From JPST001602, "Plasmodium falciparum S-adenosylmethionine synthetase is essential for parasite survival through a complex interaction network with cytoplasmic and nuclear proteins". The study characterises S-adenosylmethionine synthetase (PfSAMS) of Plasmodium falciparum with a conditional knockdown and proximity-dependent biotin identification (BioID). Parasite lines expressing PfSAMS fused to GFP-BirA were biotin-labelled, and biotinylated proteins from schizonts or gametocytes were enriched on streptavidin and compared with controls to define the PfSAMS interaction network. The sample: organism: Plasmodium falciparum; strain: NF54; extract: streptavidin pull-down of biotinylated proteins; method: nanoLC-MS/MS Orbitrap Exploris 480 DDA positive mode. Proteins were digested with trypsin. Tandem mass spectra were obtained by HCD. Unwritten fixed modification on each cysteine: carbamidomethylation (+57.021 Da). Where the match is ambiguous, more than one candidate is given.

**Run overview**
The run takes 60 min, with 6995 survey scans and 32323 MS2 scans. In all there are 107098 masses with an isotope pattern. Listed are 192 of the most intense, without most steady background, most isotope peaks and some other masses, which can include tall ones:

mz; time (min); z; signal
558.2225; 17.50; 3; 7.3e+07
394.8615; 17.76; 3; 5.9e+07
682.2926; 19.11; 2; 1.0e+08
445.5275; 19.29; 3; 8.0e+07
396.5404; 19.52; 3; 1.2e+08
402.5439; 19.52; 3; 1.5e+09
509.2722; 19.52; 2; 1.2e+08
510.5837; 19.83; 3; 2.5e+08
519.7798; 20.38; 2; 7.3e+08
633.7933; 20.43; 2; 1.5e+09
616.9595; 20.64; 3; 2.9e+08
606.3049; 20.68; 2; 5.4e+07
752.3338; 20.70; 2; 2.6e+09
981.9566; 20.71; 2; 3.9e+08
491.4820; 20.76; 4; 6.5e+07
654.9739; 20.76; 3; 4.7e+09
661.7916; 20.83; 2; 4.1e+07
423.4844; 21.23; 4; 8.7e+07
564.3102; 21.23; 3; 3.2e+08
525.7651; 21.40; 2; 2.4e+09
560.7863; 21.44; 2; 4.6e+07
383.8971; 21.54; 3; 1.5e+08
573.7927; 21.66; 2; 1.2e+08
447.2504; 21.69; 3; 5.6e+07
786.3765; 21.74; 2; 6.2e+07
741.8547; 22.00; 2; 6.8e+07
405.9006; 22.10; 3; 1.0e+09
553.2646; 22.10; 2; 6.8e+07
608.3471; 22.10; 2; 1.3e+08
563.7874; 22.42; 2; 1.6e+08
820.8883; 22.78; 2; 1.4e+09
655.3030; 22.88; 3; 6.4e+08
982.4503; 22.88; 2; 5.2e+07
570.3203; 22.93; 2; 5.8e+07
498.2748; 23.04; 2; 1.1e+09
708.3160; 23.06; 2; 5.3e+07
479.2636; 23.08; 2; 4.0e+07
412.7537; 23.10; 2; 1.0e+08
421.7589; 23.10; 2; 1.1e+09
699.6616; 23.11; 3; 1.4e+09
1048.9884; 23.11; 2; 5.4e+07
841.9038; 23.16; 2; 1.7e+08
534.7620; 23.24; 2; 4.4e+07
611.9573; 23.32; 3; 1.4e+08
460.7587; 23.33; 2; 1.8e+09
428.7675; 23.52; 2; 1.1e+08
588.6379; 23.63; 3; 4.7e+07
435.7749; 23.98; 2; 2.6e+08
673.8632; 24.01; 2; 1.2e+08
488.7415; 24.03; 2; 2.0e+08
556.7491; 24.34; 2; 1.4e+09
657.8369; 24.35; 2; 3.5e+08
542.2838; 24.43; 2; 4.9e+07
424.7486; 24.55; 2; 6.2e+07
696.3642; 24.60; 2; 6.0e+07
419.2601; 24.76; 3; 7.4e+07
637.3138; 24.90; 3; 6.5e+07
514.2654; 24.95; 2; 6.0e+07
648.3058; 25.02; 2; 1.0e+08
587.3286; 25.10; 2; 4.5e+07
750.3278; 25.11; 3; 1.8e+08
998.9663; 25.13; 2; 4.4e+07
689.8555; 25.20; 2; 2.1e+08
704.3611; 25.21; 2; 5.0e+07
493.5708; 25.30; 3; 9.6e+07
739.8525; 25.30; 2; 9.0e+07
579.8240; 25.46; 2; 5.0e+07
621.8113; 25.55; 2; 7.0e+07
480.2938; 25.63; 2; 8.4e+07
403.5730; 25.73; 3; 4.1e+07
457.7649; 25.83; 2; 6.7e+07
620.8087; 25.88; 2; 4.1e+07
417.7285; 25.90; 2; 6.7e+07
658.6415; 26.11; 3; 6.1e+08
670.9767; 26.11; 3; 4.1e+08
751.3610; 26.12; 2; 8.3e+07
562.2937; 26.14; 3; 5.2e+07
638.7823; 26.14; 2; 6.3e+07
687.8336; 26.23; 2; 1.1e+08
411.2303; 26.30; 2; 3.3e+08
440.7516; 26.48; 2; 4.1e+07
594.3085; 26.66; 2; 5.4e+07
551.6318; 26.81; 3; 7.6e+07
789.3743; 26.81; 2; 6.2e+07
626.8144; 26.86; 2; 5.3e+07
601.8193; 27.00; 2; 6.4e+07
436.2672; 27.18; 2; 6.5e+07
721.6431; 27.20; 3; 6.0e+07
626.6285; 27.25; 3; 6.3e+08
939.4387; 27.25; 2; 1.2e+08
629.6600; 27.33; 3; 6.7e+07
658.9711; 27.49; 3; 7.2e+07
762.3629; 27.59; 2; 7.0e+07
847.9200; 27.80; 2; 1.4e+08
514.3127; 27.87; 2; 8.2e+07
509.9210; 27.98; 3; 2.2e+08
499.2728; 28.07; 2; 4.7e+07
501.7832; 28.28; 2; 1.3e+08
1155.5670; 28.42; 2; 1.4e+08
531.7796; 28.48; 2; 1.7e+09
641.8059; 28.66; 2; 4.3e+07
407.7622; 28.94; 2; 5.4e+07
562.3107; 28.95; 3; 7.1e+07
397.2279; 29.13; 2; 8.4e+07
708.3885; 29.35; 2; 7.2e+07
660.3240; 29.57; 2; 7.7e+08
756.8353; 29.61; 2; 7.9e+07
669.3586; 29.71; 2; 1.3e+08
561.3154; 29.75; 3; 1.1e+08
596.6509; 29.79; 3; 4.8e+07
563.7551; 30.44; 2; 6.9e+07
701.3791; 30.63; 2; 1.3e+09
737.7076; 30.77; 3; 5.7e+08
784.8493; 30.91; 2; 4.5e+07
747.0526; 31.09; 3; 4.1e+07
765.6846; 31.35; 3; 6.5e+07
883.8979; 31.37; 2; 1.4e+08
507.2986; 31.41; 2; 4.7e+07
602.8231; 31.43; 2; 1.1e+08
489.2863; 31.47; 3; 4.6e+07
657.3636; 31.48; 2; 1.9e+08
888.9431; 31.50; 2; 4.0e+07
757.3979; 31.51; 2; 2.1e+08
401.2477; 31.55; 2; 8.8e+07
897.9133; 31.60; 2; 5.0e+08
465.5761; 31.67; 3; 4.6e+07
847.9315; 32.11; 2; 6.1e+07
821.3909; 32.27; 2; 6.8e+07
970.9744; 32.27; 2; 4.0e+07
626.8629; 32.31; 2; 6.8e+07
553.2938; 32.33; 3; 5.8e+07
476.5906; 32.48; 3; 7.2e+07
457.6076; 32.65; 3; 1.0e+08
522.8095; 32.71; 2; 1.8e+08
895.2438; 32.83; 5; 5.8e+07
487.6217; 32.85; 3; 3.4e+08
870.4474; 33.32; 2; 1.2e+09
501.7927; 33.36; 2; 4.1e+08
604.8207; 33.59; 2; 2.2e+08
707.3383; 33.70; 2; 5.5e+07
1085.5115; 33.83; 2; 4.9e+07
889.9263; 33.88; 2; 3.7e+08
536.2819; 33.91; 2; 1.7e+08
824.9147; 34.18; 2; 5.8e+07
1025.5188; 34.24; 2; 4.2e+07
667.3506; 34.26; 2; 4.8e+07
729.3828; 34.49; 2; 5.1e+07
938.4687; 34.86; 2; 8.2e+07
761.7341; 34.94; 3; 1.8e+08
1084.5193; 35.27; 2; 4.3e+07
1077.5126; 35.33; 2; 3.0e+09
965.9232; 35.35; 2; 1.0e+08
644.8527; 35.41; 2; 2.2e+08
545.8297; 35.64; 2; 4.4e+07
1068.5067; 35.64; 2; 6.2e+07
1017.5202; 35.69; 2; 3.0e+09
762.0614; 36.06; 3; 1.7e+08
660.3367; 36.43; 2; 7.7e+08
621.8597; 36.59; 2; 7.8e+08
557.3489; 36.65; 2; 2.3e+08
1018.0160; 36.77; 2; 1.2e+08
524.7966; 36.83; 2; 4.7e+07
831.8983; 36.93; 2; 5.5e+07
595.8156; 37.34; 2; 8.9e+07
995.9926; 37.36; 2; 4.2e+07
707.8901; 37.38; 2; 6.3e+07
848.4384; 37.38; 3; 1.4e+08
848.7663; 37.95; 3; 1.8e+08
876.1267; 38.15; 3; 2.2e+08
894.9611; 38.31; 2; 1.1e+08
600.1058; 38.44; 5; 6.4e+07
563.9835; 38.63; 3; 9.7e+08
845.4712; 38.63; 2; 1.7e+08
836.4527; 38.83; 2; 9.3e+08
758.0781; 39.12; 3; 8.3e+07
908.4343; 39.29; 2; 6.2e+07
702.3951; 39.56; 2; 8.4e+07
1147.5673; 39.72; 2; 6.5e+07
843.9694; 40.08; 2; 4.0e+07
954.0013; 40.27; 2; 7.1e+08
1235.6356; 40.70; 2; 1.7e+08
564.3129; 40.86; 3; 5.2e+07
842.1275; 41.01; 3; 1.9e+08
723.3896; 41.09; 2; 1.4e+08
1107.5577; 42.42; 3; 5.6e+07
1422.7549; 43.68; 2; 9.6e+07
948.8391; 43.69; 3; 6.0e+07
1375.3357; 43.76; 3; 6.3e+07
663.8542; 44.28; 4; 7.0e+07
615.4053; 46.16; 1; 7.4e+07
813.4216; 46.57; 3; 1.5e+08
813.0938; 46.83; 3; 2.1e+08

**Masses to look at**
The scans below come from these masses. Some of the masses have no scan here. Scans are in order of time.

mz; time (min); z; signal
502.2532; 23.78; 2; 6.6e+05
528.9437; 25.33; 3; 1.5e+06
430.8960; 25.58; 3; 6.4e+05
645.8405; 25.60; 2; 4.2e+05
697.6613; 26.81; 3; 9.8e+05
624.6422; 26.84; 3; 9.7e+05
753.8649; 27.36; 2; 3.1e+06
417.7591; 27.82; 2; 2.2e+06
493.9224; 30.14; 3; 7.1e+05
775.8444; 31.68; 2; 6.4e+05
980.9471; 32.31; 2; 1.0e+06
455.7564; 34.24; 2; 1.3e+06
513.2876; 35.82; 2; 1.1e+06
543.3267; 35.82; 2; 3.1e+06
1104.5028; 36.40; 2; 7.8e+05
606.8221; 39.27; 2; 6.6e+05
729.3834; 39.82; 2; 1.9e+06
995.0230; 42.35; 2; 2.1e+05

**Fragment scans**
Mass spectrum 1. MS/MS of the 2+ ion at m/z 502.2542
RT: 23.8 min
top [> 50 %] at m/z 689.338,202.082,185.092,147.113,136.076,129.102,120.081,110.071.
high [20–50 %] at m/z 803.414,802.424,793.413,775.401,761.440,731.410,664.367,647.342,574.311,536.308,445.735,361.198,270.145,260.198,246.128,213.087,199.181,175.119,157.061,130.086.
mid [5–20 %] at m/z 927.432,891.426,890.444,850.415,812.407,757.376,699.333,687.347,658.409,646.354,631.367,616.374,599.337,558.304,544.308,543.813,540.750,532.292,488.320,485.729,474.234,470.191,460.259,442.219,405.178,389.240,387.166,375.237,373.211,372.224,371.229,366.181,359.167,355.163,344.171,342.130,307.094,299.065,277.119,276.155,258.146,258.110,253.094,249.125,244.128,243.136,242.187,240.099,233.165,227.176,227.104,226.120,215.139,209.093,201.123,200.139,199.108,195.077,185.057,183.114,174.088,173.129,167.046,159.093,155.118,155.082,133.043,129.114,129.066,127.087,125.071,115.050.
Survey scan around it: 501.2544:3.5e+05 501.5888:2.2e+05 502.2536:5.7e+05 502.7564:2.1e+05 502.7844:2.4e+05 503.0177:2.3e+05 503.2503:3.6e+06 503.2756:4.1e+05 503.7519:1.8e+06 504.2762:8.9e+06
Peaks accounted for: 175.119 y1, 361.198 y2, 574.311 y4, 689.338 y5, 802.424 y6, 202.082 b2, 344.171 y2-NH3, 185.057 b2-NH3, 174.088 a2, 129.114 imm R, 159.093 imm W
Proposed peptide: SNIDNVWR
Reliability: 99%
Probable second peptide in the scan: GPYEWPGAK (2+, m/z 502.75): 147.113 y1, 155.082 b2, 372.224 y4, 558.304 y5, 687.347 y6, 850.415 y7

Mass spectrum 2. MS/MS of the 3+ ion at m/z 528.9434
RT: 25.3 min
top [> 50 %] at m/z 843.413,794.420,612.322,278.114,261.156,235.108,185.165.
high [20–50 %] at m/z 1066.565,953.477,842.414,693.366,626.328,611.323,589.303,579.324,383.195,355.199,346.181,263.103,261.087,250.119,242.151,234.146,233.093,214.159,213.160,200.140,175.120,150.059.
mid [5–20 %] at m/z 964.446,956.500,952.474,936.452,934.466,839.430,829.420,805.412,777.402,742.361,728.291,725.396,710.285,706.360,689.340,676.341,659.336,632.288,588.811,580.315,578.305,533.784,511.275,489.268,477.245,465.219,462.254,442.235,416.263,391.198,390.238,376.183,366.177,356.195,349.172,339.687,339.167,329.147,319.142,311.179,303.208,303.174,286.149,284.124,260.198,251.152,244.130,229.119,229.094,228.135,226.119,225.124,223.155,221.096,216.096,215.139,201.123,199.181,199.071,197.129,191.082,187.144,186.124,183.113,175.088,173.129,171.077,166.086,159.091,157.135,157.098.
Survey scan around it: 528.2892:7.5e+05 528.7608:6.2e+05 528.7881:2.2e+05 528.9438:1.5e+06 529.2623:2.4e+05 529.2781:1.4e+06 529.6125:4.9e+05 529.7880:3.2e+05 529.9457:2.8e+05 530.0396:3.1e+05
Peaks accounted for: 261.156 y2, 376.183 y3, 489.268 y4, 626.328 y5, 725.396 y6, 839.430 y7, 953.477 y8, 477.245 y8++, 1066.565 y9, 533.784 y9++, 278.114 b2, 391.198 b3, 244.130 y2-NH3, 936.452 y8-NH3, 588.811 y10-H2O++, 589.303 y10-NH3++, 261.087 b2-NH3, 842.414 b7-H2O, 250.119 a2, 356.195 int NIQ, 366.177 int HID, 465.219 int NNVH
Proposed peptide: YNIQINNVHIDNK
Reliability: 99%

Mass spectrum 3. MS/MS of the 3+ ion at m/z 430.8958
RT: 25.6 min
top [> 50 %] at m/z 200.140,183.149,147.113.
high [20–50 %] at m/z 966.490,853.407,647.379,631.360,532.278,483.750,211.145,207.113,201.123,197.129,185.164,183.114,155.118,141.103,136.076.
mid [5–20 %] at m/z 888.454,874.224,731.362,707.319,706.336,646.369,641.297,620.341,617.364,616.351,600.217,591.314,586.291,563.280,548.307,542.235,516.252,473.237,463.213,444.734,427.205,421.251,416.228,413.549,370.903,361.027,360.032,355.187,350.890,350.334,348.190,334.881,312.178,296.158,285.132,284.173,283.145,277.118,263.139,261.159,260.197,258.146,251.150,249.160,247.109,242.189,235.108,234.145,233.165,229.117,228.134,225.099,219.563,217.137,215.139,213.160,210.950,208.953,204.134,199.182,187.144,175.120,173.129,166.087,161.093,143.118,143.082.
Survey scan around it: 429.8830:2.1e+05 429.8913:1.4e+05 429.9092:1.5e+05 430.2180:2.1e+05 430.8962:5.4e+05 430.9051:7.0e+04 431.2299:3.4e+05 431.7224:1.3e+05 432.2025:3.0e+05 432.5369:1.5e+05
Peaks accounted for: 147.113 y1, 234.145 y2, 348.190 y3, 463.213 y4, 591.314 y5, 296.158 y5++, 706.336 y6, 853.407 y7, 427.205 y7++, 966.490 y8, 483.750 y8++, 532.278 y9++, 355.187 y9+++, 228.134 b2, 166.087 y3-NH3++, 421.251 b4-NH3, 200.140 a2, 473.237 int PLFD
Proposed peptide: NLPLFDKDNSK
Reliability: 99%

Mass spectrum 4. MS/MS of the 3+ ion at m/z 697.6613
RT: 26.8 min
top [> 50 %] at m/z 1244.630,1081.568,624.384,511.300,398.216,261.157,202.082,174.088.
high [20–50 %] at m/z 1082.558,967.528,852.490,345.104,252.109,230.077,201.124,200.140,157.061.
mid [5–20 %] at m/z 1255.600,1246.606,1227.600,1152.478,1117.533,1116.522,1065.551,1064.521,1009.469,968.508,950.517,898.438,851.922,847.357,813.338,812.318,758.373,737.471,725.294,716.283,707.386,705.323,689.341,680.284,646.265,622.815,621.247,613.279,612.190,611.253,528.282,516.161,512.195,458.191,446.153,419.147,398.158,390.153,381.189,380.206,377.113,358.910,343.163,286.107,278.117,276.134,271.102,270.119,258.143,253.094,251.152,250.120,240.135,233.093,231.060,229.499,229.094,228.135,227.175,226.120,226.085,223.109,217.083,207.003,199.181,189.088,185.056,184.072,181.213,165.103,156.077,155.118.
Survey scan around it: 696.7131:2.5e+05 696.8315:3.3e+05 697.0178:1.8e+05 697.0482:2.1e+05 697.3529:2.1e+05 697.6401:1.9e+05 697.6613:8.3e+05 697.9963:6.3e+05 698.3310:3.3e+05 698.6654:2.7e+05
Peaks accounted for: 261.157 y2, 398.216 y3, 511.300 y4, 624.384 y5, 737.471 y6, 852.490 y7, 967.528 y8, 1081.568 y9, 1244.630 y10, 622.815 y10++, 202.082 b2, 847.357 b8, 380.206 y3-H2O, 381.189 y3-NH3, 1227.600 y10-NH3, 184.072 b2-H2O, 185.056 b2-NH3, 271.102 b3-H2O, 174.088 a2, 189.088 int ST, 199.181 int IL-CO, 200.140 int NI-CO, 217.083 int TD, 227.175 int IL, 228.135 int NI, 230.077 int DN, 231.060 int DD, 250.120 int YN-CO, 251.152 int IH, 252.109 int HN, 278.117 int YN, 343.163 int DNI, 345.104 int DDN, 446.153 int TDDN, 458.191 int DDNI
Proposed peptide: NSSTDDNIYNDDILIHNK
Reliability: 99%

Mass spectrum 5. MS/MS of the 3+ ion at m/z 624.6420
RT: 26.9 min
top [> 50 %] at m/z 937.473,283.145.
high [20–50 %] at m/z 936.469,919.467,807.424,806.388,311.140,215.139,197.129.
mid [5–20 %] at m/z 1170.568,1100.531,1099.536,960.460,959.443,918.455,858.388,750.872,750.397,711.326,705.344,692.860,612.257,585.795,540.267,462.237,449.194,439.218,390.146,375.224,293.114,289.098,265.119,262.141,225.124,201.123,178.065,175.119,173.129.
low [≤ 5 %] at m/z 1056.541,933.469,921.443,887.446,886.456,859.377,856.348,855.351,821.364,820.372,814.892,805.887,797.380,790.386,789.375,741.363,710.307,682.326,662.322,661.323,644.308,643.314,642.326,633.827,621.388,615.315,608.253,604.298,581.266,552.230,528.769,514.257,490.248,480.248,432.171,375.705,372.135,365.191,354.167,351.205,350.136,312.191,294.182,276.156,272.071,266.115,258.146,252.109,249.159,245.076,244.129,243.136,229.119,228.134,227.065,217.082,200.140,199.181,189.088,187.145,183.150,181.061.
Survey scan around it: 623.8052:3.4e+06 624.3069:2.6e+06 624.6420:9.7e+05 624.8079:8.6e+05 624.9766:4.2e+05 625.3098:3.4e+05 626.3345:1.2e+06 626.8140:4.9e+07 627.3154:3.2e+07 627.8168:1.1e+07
Peaks accounted for: 262.141 y2, 375.224 y3, 490.248 y4, 604.298 y5, 705.344 y6, 806.388 y7, 919.467 y8, 1056.541 y9, 528.769 y9++, 1170.568 y10, 585.795 y10++, 642.326 y11++, 692.860 y12++, 814.892 y14++, 243.136 b2, 244.129 y2-H2O, 789.375 y7-NH3, 633.827 y11-NH3++, 741.363 y13-H2O++, 805.887 y14-H2O++, 225.124 b2-H2O, 354.167 b3-H2O, 797.380 b7-H2O, 682.326 b12-H2O++, 215.139 a2, 365.191 int INH, 432.171 int TTND, 790.386 y7-NH3 isotope
Proposed peptide: ELEDTINHITTNDIDK isolated at M+1
Reliability: 99%

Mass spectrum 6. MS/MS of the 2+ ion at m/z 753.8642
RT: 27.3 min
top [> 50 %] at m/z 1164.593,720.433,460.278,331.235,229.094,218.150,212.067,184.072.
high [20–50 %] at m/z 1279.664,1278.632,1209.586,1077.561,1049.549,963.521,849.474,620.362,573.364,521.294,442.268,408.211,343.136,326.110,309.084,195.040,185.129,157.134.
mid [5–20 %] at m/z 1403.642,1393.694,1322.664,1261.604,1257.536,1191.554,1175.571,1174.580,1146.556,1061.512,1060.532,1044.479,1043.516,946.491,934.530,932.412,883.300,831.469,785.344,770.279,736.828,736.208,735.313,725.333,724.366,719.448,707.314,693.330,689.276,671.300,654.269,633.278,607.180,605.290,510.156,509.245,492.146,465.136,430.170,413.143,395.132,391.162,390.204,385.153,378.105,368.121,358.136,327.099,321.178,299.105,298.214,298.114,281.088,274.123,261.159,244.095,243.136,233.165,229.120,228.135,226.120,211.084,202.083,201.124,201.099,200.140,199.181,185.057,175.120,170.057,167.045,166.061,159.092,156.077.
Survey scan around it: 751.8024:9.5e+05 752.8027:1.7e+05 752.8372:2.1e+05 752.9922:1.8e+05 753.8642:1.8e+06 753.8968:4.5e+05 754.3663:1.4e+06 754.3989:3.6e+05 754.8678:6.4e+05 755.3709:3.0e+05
Peaks accounted for: 218.150 y2, 331.235 y3, 460.278 y4, 573.364 y5, 720.433 y6, 849.474 y7, 963.521 y8, 1077.561 y9, 1164.593 y10, 1278.632 y11, 229.094 b2, 343.136 b3, 430.170 b4, 200.140 y2-H2O, 201.124 y2-NH3, 442.268 y4-H2O, 831.469 y7-H2O, 946.491 y8-NH3, 1060.532 y9-NH3, 1261.604 y11-NH3, 211.084 b2-H2O, 212.067 b2-NH3, 326.110 b3-NH3, 413.143 b4-NH3, 770.279 b7-NH3, 201.099 a2, 157.134 int LA-CO, 184.072 int NS-H2O, 185.129 int LA, 202.083 int NS, 233.165 int FI-CO, 243.136 int IE, 244.095 int NE, 261.159 int FI, 358.136 int NNE, 390.204 int EFI, 391.162 int NEF
Proposed peptide: NNNSNNEFIELAK
Reliability: 99%

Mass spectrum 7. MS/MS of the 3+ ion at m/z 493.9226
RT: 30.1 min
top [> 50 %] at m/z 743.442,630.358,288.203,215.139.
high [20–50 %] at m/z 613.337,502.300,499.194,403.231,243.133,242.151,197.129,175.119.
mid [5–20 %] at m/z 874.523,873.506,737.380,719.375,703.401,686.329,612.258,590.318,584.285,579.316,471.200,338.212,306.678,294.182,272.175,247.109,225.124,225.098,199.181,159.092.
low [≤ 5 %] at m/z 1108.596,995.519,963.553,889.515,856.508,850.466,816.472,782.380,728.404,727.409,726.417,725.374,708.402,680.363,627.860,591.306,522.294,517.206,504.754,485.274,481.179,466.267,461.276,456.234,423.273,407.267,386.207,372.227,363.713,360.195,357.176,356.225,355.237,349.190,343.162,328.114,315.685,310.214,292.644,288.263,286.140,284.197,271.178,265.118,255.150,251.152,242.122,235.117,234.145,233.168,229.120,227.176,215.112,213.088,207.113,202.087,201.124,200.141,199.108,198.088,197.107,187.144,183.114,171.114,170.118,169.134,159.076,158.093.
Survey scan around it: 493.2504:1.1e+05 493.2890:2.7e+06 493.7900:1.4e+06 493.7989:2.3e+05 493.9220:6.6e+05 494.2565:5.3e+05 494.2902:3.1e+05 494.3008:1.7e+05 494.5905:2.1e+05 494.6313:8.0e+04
Peaks accounted for: 294.182 y2, 407.267 y3, 522.294 y4, 579.316 y5, 680.363 y6, 737.380 y7, 850.466 y8, 963.553 y9, 517.206 b4, 719.375 y7-H2O, 360.195 y7-H2O++, 499.194 b4-H2O, 782.380 b7-H2O, 265.118 a2
Proposed peptide: EYSHIIGTGDLFK
Reliability: 90%
Probable second peptide in the scan: ELLQVDLR (2+, m/z 493.29): 175.119 y1, 243.133 b2, 288.203 y2, 403.231 y3, 502.300 y4, 630.358 y5, 743.442 y6

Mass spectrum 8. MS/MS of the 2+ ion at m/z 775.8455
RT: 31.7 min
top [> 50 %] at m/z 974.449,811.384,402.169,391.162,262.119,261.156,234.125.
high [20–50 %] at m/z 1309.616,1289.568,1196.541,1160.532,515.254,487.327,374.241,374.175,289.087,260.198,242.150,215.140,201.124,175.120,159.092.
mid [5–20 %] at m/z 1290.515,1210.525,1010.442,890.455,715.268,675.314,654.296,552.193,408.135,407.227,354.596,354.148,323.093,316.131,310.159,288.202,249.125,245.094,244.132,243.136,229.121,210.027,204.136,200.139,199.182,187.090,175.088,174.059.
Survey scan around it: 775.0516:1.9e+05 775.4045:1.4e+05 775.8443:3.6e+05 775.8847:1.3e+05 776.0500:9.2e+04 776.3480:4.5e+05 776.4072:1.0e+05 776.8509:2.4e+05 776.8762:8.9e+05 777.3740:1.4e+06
Peaks accounted for: 260.198 y2, 811.384 y7, 974.449 y8, 1160.532 y9, 1289.568 y10, 262.119 b2, 391.162 b3, 245.094 b2-NH3, 234.125 a2, 159.092 imm W
Proposed peptide: NFEWYGSYEDIK
Reliability: 90%

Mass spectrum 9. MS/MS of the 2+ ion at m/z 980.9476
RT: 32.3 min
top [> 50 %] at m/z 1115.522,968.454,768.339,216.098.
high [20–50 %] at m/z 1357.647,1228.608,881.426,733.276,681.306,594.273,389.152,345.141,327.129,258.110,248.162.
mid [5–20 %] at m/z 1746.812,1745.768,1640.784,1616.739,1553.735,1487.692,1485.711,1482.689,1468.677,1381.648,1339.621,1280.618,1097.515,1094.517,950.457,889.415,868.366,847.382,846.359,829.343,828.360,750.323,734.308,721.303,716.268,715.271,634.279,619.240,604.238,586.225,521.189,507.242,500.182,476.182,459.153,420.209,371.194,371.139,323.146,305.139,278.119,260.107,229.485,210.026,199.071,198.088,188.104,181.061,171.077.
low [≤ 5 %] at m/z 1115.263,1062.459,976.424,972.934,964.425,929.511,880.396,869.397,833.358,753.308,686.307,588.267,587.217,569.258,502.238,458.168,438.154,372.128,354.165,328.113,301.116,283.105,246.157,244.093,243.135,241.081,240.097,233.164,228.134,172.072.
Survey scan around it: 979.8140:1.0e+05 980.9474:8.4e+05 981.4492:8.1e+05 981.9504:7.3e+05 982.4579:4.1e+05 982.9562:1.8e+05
Peaks accounted for: 248.162 y2, 420.209 y4, 507.242 y5, 594.273 y6, 681.306 y7, 768.339 y8, 881.426 y9, 968.454 y10, 1115.522 y11, 1228.608 y12, 1357.647 y13, 1485.711 y14, 1616.739 y15, 216.098 b2, 345.141 b3, 476.182 b4, 604.238 b5, 733.276 b6, 846.359 b7, 750.323 y8-H2O, 1097.515 y11-H2O, 1468.677 y14-NH3, 198.088 b2-H2O, 199.071 b2-NH3, 327.129 b3-H2O, 328.113 b3-NH3, 458.168 b4-H2O, 459.153 b4-NH3, 586.225 b5-H2O, 587.217 b5-NH3, 715.271 b6-H2O, 828.360 b7-H2O, 829.343 b7-NH3, 1062.459 b9-H2O, 188.104 a2, 240.097 int QE-H2O, 243.135 int EI, 258.110 int QE, 260.107 int MQ, 371.139 int EMQ-H2O, 371.194 int QEI, 389.152 int EMQ
Proposed peptide: NTEMQEIFSISSSSGDTK
Reliability: 99%

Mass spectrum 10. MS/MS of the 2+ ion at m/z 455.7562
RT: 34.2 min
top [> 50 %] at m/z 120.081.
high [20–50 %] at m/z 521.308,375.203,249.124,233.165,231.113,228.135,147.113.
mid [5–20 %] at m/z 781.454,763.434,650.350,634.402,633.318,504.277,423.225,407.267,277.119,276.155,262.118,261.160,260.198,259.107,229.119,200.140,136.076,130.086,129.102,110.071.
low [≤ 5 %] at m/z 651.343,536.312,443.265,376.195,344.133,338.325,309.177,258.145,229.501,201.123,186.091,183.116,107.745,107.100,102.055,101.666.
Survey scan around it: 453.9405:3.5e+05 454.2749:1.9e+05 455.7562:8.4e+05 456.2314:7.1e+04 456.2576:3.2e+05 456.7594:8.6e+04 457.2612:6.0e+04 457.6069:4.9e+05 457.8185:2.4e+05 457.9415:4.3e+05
Peaks accounted for: 147.113 y1, 276.155 y2, 423.225 y3, 536.312 y4, 650.350 y5, 763.434 y6, 261.160 b2, 375.203 b3, 129.102 y1-H2O, 130.086 y1-NH3, 258.145 y2-H2O, 633.318 y5-NH3, 233.165 a2, 200.140 int LN-CO, 228.135 int LN, 249.124 int FE-CO, 259.107 int FE-H2O, 277.119 int FE, 102.055 imm E, 120.081 imm F
Proposed peptide: FLNIFEK
Reliability: 98%

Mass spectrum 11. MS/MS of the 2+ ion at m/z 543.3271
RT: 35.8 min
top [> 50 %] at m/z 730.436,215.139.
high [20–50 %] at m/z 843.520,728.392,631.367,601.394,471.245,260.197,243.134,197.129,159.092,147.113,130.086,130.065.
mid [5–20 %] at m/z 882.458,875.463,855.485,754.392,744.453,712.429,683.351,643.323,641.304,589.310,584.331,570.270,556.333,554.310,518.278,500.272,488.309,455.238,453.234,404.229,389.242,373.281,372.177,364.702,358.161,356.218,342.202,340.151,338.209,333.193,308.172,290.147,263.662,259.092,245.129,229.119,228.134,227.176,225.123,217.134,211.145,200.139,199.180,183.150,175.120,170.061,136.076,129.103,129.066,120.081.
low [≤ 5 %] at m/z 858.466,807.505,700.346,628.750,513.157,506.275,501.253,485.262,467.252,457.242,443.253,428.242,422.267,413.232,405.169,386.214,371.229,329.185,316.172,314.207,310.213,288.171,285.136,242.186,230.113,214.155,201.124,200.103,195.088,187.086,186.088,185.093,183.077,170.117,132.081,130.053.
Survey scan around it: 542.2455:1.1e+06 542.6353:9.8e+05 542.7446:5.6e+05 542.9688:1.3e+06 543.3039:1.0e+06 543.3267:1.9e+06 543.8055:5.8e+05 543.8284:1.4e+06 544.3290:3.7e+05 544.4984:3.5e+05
Peaks accounted for: 147.113 y1, 260.197 y2, 373.281 y3, 488.309 y4, 601.394 y5, 730.436 y6, 843.520 y7, 422.267 y7++, 243.134 b2, 356.218 b3, 485.262 b4, 129.103 y1-H2O, 130.086 y1-NH3, 242.186 y2-H2O, 712.429 y6-H2O, 225.123 b2-H2O, 338.209 b3-H2O, 467.252 b4-H2O, 215.139 a2, 340.151 int EID-H2O, 342.202 int IDL, 358.161 int EID, 471.245 int IEID
Proposed peptide: EIIEIDLIK
Reliability: 99%
Probable second peptide in the scan: IGHFVEAQILEELK (3+, m/z 542.64): 308.172 b3, 389.242 y3, 455.238 b4, 554.310 b5, 631.367 y5, 683.351 b6, 744.453 y6, 754.392 b7

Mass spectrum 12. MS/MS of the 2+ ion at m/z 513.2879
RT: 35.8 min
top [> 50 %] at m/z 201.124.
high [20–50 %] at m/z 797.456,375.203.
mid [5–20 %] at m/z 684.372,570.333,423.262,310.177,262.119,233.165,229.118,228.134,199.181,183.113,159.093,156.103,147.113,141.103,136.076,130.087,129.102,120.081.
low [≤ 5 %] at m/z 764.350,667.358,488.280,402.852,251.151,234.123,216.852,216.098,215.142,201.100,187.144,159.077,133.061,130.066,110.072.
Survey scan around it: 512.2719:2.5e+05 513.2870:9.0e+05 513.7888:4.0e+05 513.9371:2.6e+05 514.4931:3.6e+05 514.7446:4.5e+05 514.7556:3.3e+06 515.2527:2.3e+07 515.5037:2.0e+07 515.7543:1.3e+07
Peaks accounted for: 147.113 y1, 310.177 y2, 423.262 y3, 570.333 y4, 684.372 y5, 797.456 y6, 229.118 b2, 129.102 y1-H2O, 130.087 y1-NH3, 201.124 a2, 228.134 int IN, 234.123 int NF-CO, 262.119 int NF, 375.203 int INF, 120.081 imm F, 136.076 imm Y
Proposed peptide: DIINFIYK
Reliability: 99%

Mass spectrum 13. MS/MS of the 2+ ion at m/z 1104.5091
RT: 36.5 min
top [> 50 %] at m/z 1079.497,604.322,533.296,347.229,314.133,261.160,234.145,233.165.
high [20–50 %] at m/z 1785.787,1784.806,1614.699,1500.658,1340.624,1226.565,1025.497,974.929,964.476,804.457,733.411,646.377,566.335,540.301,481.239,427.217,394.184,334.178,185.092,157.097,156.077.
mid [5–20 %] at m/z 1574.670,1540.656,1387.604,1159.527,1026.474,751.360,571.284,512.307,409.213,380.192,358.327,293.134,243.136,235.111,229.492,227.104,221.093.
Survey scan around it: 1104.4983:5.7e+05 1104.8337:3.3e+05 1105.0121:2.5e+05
Peaks accounted for: 234.145 y2, 347.229 y3, 533.296 y5, 646.377 y6, 733.411 y7, 804.457 y8, 964.476 y9, 1079.497 y10, 1226.565 y11, 1340.624 y12, 1500.658 y13, 1614.699 y14, 1784.806 y16, 261.160 b2, 481.239 b4, 233.165 a2, 221.093 int YG, 243.136 int EI, 334.178 int LYG
Proposed peptide: FLYGLNCNFDCASIGEISK
Reliability: 99%

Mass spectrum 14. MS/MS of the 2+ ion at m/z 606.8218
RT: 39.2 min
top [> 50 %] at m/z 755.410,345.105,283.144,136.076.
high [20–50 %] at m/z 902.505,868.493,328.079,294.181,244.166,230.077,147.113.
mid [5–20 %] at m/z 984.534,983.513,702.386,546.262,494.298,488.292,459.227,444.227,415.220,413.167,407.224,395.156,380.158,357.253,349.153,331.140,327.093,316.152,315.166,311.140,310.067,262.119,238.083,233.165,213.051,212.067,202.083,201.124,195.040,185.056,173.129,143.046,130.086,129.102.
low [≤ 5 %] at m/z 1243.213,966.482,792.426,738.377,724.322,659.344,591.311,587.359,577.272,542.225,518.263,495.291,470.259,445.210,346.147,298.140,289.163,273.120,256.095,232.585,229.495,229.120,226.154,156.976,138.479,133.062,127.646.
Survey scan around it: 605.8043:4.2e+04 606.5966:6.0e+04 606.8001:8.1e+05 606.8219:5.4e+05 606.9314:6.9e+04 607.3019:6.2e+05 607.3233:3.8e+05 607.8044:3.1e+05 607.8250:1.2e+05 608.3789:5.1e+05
Peaks accounted for: 147.113 y1, 244.166 y2, 357.253 y3, 488.292 y4, 587.359 y5, 294.181 y5++, 702.386 y6, 902.505 y8, 311.140 b2, 129.102 y1-H2O, 130.086 y1-NH3, 226.154 y2-H2O, 380.158 b3-H2O, 283.144 a2, 298.140 int SLD-H2O, 316.152 int SLD, 346.147 int DVM, 415.220 int SLDV, 459.227 int LDVM, 136.076 imm Y
Proposed peptide: YFSLDVMLPK
Reliability: 99%
Probable second peptide in the scan: DNDLFNSLFK (2+, m/z 606.80): 230.077 b2, 345.105 b3, 494.298 y4, 755.410 y6, 868.493 y7

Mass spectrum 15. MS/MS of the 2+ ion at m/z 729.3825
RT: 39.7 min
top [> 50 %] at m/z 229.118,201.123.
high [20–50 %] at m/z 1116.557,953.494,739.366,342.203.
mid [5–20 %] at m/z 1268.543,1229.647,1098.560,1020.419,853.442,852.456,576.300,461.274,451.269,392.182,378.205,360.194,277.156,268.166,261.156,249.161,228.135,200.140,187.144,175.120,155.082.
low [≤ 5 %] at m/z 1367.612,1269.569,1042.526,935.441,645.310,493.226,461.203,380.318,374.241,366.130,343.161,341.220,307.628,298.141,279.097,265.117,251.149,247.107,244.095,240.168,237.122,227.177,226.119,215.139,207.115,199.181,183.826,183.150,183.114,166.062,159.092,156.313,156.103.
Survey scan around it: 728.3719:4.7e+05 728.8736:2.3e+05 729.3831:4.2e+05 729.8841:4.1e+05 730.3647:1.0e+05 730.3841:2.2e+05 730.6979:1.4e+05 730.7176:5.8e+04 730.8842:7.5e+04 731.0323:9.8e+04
Peaks accounted for: 261.156 y2, 374.241 y3, 461.274 y4, 576.300 y5, 739.366 y6, 852.456 y7, 953.494 y8, 1116.557 y9, 1229.647 y10, 229.118 b2, 342.203 b3, 1098.560 y9-H2O, 201.123 a2, 187.144 int TI-CO, 199.181 int IL-CO, 200.140 int LN-CO, 215.139 int TI, 227.177 int IL, 228.135 int LN, 237.122 int YT-CO, 247.107 int YT-H2O, 249.161 int LY-CO, 265.117 int YT, 277.156 int LY, 279.097 int YD, 360.194 int LYT-H2O, 366.130 int YDS, 378.205 int LYT, 392.182 int IYD
Proposed peptide: DILYTIYDSLNK
Reliability: 99%
Probable second peptide in the scan: GPLLVQDVVFTDEMAHFDR (3+, m/z 730.36): 155.082 b2, 175.120 y1, 268.166 b3, 645.310 y5, 1020.419 y8, 1268.543 y10, 1367.612 y11

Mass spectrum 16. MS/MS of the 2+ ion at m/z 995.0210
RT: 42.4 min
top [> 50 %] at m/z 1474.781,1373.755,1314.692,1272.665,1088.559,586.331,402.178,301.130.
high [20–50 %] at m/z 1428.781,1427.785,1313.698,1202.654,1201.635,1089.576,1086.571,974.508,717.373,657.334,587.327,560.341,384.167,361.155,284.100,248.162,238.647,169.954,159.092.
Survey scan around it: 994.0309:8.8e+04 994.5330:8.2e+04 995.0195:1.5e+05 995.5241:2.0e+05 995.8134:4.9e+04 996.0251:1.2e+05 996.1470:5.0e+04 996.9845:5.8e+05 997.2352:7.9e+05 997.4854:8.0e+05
Peaks accounted for: 560.341 y5, 974.508 y9, 1088.559 y10, 1201.635 y11, 1272.665 y12, 1474.781 y14, 301.130 b2, 402.178 b3, 1314.692 b12, 284.100 b2-NH3, 384.167 b3-H2O, 159.092 imm W
Proposed peptide: WNTLTTALNGIEDSLNVK
Reliability: 99%
Probable second peptide in the scan: SICSIINLQQLMPVNTR (2+, m/z 994.03): 361.155 b3, 586.331 y5, 717.373 y6, 1086.571 y9, 1313.698 y11

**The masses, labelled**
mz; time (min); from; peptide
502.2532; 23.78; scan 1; SNIDNVWR
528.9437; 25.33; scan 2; YNIQINNVHIDNK
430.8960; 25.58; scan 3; NLPLFDKDNSK
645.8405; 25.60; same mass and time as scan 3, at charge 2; NLPLFDKDNSK
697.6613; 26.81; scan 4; NSSTDDNIYNDDILIHNK
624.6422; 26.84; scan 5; ELEDTINHITTNDIDK isolated at M+1
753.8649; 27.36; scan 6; NNNSNNEFIELAK
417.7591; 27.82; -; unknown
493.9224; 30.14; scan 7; EYSHIIGTGDLFK
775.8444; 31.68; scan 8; NFEWYGSYEDIK
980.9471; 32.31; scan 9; NTEMQEIFSISSSSGDTK
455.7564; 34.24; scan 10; FLNIFEK
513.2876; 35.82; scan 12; DIINFIYK
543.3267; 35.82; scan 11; EIIEIDLIK
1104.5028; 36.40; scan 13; FLYGLNCNFDCASIGEISK
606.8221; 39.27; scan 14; YFSLDVMLPK
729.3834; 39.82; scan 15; DILYTIYDSLNK
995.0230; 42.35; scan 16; WNTLTTALNGIEDSLNVK